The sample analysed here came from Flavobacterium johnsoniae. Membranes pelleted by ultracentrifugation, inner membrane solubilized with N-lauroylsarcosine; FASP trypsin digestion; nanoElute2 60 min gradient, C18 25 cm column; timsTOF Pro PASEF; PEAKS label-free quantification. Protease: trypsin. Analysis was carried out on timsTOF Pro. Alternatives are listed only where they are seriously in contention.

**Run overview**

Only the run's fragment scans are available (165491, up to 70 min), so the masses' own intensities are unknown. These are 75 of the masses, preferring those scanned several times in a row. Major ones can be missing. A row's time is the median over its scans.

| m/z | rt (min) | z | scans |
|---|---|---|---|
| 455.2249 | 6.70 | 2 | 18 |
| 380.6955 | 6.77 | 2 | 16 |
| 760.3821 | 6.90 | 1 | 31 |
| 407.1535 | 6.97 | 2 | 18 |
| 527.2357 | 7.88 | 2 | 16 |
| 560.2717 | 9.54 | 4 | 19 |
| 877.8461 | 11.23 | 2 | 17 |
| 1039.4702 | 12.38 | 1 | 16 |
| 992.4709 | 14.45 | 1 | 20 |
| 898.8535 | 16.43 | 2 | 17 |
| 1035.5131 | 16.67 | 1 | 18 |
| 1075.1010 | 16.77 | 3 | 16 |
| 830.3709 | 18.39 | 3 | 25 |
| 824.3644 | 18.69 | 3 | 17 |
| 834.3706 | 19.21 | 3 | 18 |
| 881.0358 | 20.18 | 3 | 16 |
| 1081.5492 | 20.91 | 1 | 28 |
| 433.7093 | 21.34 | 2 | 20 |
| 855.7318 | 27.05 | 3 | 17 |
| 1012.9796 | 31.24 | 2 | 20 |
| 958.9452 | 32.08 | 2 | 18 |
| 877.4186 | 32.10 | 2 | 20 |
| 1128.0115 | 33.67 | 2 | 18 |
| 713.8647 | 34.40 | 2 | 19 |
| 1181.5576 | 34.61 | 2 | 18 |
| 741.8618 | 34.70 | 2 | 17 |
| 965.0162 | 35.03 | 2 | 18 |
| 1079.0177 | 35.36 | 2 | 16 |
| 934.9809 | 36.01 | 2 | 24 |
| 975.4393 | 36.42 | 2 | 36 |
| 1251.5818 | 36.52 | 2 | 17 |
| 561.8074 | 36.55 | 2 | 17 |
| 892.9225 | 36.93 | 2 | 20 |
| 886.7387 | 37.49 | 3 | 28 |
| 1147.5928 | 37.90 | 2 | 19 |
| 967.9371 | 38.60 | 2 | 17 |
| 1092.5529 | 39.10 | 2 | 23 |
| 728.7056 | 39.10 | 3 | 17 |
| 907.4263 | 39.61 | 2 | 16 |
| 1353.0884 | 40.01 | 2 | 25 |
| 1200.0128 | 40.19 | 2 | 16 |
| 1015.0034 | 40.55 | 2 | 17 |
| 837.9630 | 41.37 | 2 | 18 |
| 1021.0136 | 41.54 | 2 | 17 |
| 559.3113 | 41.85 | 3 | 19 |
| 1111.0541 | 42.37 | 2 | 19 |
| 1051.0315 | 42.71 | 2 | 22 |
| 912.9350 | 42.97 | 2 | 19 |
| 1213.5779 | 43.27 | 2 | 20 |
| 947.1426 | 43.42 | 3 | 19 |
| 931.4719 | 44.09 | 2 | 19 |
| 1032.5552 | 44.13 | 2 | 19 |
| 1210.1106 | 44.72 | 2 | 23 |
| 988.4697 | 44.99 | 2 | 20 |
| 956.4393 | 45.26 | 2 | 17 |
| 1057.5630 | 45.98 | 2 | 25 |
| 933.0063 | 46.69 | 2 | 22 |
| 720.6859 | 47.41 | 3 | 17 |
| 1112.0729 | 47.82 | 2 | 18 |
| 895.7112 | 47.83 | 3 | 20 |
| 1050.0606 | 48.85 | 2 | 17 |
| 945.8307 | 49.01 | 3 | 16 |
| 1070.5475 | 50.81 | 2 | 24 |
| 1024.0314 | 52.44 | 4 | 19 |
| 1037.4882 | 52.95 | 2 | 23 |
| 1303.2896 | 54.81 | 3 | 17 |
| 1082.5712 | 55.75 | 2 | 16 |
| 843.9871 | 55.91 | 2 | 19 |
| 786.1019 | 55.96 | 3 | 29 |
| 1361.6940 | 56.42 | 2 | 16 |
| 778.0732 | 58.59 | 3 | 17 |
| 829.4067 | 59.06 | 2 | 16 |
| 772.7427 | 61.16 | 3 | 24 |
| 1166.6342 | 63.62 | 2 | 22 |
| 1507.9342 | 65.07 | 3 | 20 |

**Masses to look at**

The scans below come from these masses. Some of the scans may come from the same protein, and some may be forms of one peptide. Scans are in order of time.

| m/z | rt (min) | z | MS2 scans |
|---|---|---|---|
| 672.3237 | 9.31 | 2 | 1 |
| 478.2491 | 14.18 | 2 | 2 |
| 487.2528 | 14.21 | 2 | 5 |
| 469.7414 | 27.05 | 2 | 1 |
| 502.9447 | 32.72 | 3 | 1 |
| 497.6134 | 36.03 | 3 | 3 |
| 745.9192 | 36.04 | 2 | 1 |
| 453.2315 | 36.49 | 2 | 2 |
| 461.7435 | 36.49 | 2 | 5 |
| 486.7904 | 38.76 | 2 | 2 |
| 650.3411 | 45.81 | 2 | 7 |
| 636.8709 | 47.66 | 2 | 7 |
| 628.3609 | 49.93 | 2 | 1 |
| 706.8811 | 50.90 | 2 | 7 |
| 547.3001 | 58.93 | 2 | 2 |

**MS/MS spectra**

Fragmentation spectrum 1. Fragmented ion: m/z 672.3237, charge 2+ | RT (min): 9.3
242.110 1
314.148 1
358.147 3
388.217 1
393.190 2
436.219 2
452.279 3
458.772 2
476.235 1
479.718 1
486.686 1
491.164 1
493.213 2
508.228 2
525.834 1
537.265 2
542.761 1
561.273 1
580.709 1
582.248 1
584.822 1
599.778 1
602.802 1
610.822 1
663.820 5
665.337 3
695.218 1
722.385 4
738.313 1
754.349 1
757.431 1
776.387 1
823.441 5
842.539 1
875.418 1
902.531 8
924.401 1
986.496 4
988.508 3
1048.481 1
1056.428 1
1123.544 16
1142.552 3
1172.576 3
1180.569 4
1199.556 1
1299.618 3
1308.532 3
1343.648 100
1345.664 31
Peptide call: YGHYTK(+57.02)TTGMK, probability 90%
From: DUF3570 domain-containing protein (SAMN05444388_12510, A0A1M5W928)
Ion assignments: {"358.147": "b3", "436.219": "y4", "537.265": "y5", "663.820": "p-NH3^2", "722.385": "y6", "823.441": "y7", "986.496": "y8", "1048.481": "b9-H2O", "1123.544": "y9", "1180.569": "y10"}

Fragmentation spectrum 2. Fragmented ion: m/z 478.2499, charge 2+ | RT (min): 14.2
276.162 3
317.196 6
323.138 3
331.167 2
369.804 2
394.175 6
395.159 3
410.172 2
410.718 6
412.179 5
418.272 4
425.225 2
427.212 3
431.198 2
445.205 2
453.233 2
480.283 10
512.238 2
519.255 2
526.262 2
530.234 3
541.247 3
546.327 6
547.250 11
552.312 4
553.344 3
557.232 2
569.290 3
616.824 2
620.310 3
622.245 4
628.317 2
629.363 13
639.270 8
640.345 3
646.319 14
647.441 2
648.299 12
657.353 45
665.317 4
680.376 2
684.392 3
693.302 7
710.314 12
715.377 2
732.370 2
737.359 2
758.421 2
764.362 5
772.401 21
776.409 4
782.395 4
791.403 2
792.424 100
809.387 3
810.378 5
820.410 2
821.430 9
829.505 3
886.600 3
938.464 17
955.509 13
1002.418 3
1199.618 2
Peptide call: YYT(-18.01)QTAVK, probability 90%
From: DUF3570 domain-containing protein (SAMN05444388_12510, A0A1M5W928)
Ion assignments: {"410.172": "b3", "418.272": "y4", "546.327": "y5", "622.245": "b5-NH3", "629.363": "y6", "639.270": "b5", "710.314": "b6", "792.424": "y7", "809.387": "b7"}

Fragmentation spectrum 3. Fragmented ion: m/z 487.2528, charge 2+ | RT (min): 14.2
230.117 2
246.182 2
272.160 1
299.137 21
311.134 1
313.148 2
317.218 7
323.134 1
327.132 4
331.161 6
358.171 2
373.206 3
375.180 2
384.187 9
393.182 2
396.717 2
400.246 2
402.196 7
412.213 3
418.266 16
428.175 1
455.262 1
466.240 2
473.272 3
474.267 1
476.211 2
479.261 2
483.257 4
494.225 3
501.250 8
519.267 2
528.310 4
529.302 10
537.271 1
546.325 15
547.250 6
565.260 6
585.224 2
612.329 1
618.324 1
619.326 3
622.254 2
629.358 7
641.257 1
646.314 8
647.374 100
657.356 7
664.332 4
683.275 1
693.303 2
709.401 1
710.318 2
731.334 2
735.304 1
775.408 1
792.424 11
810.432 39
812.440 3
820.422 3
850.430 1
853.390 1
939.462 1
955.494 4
Relative to scan 2, this peptide measures about 18.01 Da heavier. Shared peaks include scan 2's y4 and y5. Shifted by that mass: that scan's b3 to 428.175, y6 to 647.374, y7 to 810.432.
Peptide call: YYTQTAVK, probability 99%
From: DUF3570 domain-containing protein (SAMN05444388_12510, A0A1M5W928)
Ion assignments: {"246.182": "y2", "272.160": "int TAV", "299.137": "a2", "313.148": "int TQT-H2O", "317.218": "y3", "327.132": "b2", "331.161": "int TQT", "396.717": "y7-H2O^2", "402.196": "int TQTA", "418.266": "y4", "428.175": "b3", "494.225": "int YTQT", "528.310": "y5-H2O", "529.302": "y5-NH3", "546.325": "y5", "629.358": "y6-H2O", "647.374": "y6", "710.318": "b6-H2O", "792.424": "y7-H2O", "810.432": "y7"}

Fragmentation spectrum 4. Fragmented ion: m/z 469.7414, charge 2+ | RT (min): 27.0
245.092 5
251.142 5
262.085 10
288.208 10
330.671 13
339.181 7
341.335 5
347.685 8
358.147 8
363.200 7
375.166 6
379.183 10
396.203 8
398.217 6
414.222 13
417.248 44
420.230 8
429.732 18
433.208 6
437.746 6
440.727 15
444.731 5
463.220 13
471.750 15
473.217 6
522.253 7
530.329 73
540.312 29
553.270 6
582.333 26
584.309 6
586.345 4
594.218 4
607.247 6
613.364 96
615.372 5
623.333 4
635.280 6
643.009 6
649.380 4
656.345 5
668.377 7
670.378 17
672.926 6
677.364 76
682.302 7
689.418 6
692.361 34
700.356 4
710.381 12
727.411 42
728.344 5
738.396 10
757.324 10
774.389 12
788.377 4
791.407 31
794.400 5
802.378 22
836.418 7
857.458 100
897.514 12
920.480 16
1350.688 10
Peptide call: FNM(+15.99)IEIR, probability 99%
From: DUF3570 domain-containing protein (SAMN05444388_12510, A0A1M5W928)
Ion assignments: {"245.092": "b2-NH3", "288.208": "y2", "330.671": "y5-NH3^2", "339.181": "y5^2", "375.166": "int NM(+15.99)I", "396.203": "y6^2", "417.248": "y3", "530.329": "y4", "613.364": "y5-CH4SO", "677.364": "y5", "727.411": "y6-CH4SO", "774.389": "y6-NH3", "791.407": "y6"}

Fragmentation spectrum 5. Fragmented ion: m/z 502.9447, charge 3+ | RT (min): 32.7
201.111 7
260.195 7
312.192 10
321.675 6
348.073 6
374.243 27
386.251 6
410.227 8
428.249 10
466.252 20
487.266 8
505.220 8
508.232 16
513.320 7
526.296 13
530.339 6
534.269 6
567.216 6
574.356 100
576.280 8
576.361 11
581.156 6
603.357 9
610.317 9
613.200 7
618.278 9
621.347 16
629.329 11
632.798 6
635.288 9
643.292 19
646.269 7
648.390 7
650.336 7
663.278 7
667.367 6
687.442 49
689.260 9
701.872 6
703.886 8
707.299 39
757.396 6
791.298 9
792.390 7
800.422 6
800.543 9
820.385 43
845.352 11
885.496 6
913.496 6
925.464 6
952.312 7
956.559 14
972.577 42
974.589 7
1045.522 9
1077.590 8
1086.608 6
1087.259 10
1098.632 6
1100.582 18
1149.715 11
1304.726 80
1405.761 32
Peptide call: TTGM(+15.99)KGDIISLNLK, probability 99%
From: DUF3570 domain-containing protein (SAMN05444388_12510, A0A1M5W928)
Ion assignments: {"260.195": "y2", "374.243": "y3", "428.249": "int ISLN", "574.356": "y5", "687.442": "y6", "707.299": "b7", "792.390": "a8", "820.385": "b8", "972.577": "y9", "1304.726": "y12", "1405.761": "y13"}

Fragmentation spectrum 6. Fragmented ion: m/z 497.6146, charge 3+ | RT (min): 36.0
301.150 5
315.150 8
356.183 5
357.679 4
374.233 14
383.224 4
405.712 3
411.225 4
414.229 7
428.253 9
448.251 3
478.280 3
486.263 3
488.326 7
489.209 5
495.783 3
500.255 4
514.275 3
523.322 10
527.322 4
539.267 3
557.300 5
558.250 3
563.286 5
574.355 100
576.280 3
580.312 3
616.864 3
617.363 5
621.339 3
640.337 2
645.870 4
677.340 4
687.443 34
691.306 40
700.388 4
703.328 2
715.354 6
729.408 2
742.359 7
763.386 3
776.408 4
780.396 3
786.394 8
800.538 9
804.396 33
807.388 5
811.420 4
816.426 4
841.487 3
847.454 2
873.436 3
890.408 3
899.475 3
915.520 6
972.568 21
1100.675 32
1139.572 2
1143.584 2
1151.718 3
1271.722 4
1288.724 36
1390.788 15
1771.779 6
Relative to scan 5, this peptide measures about 15.99 Da lighter. The peaks in common include that scan's y3, y5, y6 and y9. Shifted by that mass: scan 5's b7 to 691.306, b8 to 804.396, y12 to 1288.724.
Peptide call: TTGMKGDIISLNLK, probability 99%
From: DUF3570 domain-containing protein (SAMN05444388_12510, A0A1M5W928)
Ion assignments: {"301.150": "int KGD", "374.233": "y3", "428.253": "int ISLN", "478.280": "y9-NH3^2", "574.355": "y5", "576.280": "b6", "687.443": "y6", "691.306": "b7", "786.394": "b8-H2O", "800.538": "y7", "804.396": "b8", "899.475": "b9-H2O", "972.568": "y9", "1100.675": "y10", "1271.722": "y12-NH3", "1288.724": "y12"}

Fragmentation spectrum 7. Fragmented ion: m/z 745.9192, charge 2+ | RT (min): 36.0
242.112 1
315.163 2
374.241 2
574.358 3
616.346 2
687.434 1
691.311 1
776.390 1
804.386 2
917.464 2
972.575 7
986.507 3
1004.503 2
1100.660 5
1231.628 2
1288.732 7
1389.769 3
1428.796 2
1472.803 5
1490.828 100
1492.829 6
Same neutral mass as scan 6, at another charge and at about the same time. The peaks in common include scan 6's b7, b8, y3, y5, y6, y9, y10 and y12.
Peptide call: TTGMKGDIISLNLK, probability 99%
From: DUF3570 domain-containing protein (SAMN05444388_12510, A0A1M5W928)
Ion assignments: {"242.112": "b3-H2O", "315.163": "int SLN", "374.241": "y3", "574.358": "y5", "616.346": "y11^2", "687.434": "y6", "691.311": "b7", "776.390": "a8", "804.386": "b8", "917.464": "b9", "972.575": "y9", "986.507": "b10-H2O", "1004.503": "b10", "1100.660": "y10", "1231.628": "b12", "1288.732": "y12", "1389.769": "y13"}

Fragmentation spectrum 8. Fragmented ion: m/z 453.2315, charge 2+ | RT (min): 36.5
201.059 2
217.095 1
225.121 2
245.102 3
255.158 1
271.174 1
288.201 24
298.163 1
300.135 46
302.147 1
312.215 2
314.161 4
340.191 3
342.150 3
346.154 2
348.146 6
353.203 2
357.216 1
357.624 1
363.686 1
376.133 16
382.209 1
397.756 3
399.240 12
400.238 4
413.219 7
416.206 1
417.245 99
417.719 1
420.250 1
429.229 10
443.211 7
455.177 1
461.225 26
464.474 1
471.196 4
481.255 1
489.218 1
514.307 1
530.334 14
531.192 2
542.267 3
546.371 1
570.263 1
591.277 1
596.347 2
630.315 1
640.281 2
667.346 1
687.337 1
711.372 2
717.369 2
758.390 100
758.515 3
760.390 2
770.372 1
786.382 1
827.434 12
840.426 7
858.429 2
Peptide call: FN(-17.03)MIEIR, probability 30% or something else, probability 70%
From: DUF3570 domain-containing protein (SAMN05444388_12510, A0A1M5W928), if the peptide is right
Ion assignments: {"217.095": "a2", "271.174": "y2-NH3", "288.201": "y2", "342.150": "int N(-17.03)MI", "376.133": "b3", "399.240": "y3-H2O", "417.245": "y3", "461.225": "a4", "489.218": "b4", "530.334": "y4", "758.390": "y6"}

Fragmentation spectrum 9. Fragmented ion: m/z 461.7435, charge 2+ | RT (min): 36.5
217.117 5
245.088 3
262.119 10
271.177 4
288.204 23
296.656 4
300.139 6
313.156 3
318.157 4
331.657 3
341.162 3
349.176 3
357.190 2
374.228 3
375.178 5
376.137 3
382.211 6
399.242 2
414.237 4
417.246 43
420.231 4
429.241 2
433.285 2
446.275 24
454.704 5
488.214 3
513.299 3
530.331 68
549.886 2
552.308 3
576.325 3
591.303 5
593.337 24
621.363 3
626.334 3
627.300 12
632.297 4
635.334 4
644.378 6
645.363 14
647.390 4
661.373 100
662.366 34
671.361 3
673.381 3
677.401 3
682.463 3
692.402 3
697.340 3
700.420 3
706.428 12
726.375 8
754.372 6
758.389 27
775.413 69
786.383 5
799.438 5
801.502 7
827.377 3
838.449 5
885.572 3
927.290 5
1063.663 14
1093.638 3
Relative to scan 4, this peptide measures about 16.00 Da lighter. Shared peaks include scan 4's y2, y3 and y4. Moved by the same mass: scan 4's y5 to 661.373, y6 to 775.413.
Peptide call: FNMIEIR, probability 99%
From: DUF3570 domain-containing protein (SAMN05444388_12510, A0A1M5W928)
Ion assignments: {"262.119": "b2", "271.177": "y2-NH3", "288.204": "y2", "376.137": "b3-NH3", "417.246": "y3", "513.299": "y4-NH3", "530.331": "y4", "661.373": "y5", "758.389": "y6-NH3", "775.413": "y6"}

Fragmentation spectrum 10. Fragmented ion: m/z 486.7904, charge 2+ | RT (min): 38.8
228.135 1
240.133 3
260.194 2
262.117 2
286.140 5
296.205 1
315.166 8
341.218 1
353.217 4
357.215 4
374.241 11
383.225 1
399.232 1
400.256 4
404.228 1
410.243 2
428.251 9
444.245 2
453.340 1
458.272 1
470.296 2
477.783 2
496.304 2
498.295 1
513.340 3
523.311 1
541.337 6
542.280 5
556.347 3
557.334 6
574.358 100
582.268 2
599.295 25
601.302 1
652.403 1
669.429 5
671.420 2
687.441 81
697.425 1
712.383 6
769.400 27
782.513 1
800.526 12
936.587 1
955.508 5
Relative to scan 6, the neutral mass is about 518.26 Da lighter. Recurring here: that scan's y3, y5, y6 and y7. Moved by the same mass: scan 6's b8 to 286.140 (b3 here).
Peptide call: GDIISLNLK, probability 99%
From: DUF3570 domain-containing protein (SAMN05444388_12510, A0A1M5W928)
Ion assignments: {"228.135": "int LN", "260.194": "y2", "286.140": "b3", "315.166": "int SLN", "341.218": "int LNL", "357.215": "y3-NH3", "374.241": "y3", "428.251": "int ISLN", "470.296": "y4-NH3", "477.783": "p-H2O^2", "556.347": "y5-H2O", "557.334": "y5-NH3", "574.358": "y5", "669.429": "y6-H2O", "687.441": "y6", "782.513": "y7-H2O", "800.526": "y7"}
Another precursor seems to contribute: GFGLGGFYR/2 at m/z 487.25, with b3 262.117, y5 599.295, y6 712.383, y7 769.400

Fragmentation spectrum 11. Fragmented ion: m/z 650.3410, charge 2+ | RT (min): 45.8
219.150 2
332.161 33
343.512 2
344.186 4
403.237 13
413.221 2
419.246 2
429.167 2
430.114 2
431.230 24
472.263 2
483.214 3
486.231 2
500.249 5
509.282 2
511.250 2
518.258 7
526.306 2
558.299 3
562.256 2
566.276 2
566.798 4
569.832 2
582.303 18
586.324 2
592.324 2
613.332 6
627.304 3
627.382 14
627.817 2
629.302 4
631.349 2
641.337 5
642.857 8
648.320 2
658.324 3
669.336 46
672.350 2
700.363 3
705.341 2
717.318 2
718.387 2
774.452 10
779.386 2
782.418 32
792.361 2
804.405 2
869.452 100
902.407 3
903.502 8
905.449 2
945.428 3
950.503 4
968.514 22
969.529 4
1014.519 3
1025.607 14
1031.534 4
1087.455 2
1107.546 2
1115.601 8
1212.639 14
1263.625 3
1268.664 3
Peptide call: SPFVSLSPFYR, probability 99%
From: DUF3570 domain-containing protein (SAMN05444388_12510, A0A1M5W928)
Ion assignments: {"332.161": "b3", "403.237": "a4", "413.221": "b4-H2O", "431.230": "b4", "500.249": "b5-H2O", "518.258": "b5", "558.299": "y9^2", "582.303": "y4", "613.332": "b6-H2O", "631.349": "b6", "641.337": "p-H2O^2", "669.336": "y5", "700.363": "b7-H2O", "718.387": "b7", "782.418": "y6", "869.452": "y7", "950.503": "y8-H2O", "968.514": "y8", "1107.546": "b10-H2O", "1115.601": "y9", "1212.639": "y10"}

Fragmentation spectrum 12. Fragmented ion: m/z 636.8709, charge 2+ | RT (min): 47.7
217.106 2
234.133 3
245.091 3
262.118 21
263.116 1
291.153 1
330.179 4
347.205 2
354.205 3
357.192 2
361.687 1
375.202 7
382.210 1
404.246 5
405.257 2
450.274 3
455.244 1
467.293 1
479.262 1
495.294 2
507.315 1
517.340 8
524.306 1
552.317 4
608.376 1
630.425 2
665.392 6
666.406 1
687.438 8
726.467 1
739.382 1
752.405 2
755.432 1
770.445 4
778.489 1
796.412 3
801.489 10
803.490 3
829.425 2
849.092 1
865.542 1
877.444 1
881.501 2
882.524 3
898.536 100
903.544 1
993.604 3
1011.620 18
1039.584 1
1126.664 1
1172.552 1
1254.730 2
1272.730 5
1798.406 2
Peptide call: FNLPNGLLGISK, probability 99%
From: DUF3570 domain-containing protein (SAMN05444388_12510, A0A1M5W928)
Ion assignments: {"245.091": "b2-NH3", "262.118": "b2", "347.205": "a3", "357.192": "b3-H2O", "375.202": "b3", "382.210": "int LPNG", "404.246": "y4", "495.294": "int PNGLL", "517.340": "y5", "552.317": "int PNGLLG", "630.425": "y6", "687.438": "y7", "739.382": "b7-NH3", "801.489": "y8", "881.501": "y9-NH3", "898.536": "y9", "993.604": "y10-H2O", "1011.620": "y10", "1039.584": "b10", "1272.730": "p"}

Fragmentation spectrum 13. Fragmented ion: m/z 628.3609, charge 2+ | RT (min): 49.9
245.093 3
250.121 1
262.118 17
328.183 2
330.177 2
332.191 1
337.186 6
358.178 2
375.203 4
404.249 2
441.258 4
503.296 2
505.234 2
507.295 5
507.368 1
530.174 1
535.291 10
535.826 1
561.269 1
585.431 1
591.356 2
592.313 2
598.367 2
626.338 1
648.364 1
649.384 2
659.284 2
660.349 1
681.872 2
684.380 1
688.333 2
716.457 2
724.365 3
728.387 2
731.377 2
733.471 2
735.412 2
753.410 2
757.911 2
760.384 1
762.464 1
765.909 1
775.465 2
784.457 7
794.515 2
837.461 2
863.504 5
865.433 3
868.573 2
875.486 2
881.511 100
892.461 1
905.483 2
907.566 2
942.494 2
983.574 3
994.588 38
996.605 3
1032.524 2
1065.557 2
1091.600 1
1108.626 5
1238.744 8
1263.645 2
Peptide call: FNLPN(-17.03)GLLGISK, probability 35% or something else, probability 65%
From: DUF3570 domain-containing protein (SAMN05444388_12510, A0A1M5W928), if the peptide is right
Ion assignments: {"245.093": "b2-NH3", "262.118": "b2", "358.178": "b3-NH3", "375.203": "b3", "404.249": "y4", "441.258": "y9^2", "784.457": "y8", "863.504": "y9-H2O", "881.511": "y9", "892.461": "b9-NH3", "994.588": "y10", "1091.600": "b11-H2O", "1108.626": "y11"}

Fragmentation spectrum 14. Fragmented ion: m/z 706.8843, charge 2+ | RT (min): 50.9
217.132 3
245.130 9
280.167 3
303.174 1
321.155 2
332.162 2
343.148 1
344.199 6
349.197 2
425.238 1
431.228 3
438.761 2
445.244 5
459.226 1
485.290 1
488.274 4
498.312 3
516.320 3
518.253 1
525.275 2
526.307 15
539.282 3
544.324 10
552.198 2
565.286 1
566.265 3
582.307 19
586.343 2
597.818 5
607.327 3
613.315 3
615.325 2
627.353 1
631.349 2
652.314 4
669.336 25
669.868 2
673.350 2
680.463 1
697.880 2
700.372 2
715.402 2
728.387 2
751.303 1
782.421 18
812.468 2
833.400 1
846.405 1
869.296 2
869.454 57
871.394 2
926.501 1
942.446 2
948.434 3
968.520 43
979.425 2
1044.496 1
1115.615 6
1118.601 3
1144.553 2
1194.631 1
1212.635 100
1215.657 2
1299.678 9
Relative to scan 11, the neutral mass is about 113.09 Da heavier. Recurring here: scan 11's y4, y5, y6, y7, y8 and y10. Moved by the same mass: scan 11's b3 to 445.244 (b4 here), b5 to 631.349 (b6 here).
Peptide call: LSPFVSLSPFYR, probability 99%
From: DUF3570 domain-containing protein (SAMN05444388_12510, A0A1M5W928)
Ion assignments: {"217.132": "int PF-CO", "245.130": "int PF", "280.167": "b3-H2O", "321.155": "y2-NH3", "332.162": "int SPF", "344.199": "int PFV", "431.228": "int SPFV", "445.244": "b4", "526.307": "b5-H2O", "582.307": "y4", "597.818": "y10-H2O^2", "631.349": "b6", "652.314": "y5-NH3", "669.336": "y5", "697.880": "p-H2O^2", "782.421": "y6", "869.454": "y7", "968.520": "y8", "1194.631": "y10-H2O", "1212.635": "y10", "1299.678": "y11"}

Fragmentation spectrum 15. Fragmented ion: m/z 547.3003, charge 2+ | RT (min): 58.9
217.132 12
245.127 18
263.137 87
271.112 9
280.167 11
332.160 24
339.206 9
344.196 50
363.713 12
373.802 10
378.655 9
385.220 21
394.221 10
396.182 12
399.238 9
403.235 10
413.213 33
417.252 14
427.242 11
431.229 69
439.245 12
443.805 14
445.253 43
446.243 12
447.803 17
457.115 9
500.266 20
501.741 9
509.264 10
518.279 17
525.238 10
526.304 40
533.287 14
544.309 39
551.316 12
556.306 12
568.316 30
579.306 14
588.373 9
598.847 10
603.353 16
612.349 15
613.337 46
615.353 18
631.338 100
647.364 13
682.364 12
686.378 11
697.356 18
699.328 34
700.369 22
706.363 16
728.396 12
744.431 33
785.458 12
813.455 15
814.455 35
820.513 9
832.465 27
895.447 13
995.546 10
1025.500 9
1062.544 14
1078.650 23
Relative to scan 14, this peptide measures about 319.17 Da lighter. The peaks in common include that scan's b4 and b6. Shifted by that mass: that scan's y4 to 263.137 (y2 here).
Peptide call: LSPFVSLSPF, probability 98%
From: DUF3570 domain-containing protein (SAMN05444388_12510, A0A1M5W928)
Ion assignments: {"245.127": "y2-H2O", "263.137": "y2", "280.167": "b3-H2O", "332.160": "y3-H2O", "344.196": "int PFV", "427.242": "b4-H2O", "431.229": "int SPFV", "445.253": "b4", "526.304": "b5-H2O", "544.309": "b5", "613.337": "b6-H2O", "631.338": "b6", "744.431": "b7", "813.455": "b8-H2O"}

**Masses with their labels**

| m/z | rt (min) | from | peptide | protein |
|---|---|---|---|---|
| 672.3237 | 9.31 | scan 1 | YGHYTK(+57.02)TTGMK | DUF3570 domain-containing protein (A0A1M5W928) |
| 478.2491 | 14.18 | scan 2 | YYT(-18.01)QTAVK | DUF3570 domain-containing protein (A0A1M5W928) |
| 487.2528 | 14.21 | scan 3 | YYTQTAVK | DUF3570 domain-containing protein (A0A1M5W928) |
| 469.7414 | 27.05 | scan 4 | FNM(+15.99)IEIR | DUF3570 domain-containing protein (A0A1M5W928) |
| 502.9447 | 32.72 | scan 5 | TTGM(+15.99)KGDIISLNLK | DUF3570 domain-containing protein (A0A1M5W928) |
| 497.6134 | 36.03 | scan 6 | TTGMKGDIISLNLK | DUF3570 domain-containing protein (A0A1M5W928) |
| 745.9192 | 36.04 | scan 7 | TTGMKGDIISLNLK | DUF3570 domain-containing protein (A0A1M5W928) |
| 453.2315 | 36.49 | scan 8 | FN(-17.03)MIEIR (only a guess) | DUF3570 domain-containing protein (A0A1M5W928), if the peptide is right |
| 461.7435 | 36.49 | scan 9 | FNMIEIR | DUF3570 domain-containing protein (A0A1M5W928) |
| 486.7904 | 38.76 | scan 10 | GDIISLNLK | DUF3570 domain-containing protein (A0A1M5W928) |
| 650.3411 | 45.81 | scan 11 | SPFVSLSPFYR | DUF3570 domain-containing protein (A0A1M5W928) |
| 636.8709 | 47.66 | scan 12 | FNLPNGLLGISK | DUF3570 domain-containing protein (A0A1M5W928) |
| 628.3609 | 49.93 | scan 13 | FNLPN(-17.03)GLLGISK (only a guess) | DUF3570 domain-containing protein (A0A1M5W928), if the peptide is right |
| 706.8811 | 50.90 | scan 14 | LSPFVSLSPFYR | DUF3570 domain-containing protein (A0A1M5W928) |
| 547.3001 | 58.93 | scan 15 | LSPFVSLSPF | DUF3570 domain-containing protein (A0A1M5W928) |

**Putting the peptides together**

- Scans 1, 2, 3, 4, 5, 6, 7, 9, 10, 11, 12, 14 and 15: 9 peptides of DUF3570 domain-containing protein (SAMN05444388_12510, A0A1M5W928). These scans cover residues 298-317 and 352-390 of its 392 residues. Scans 8 and 13 may belong here too.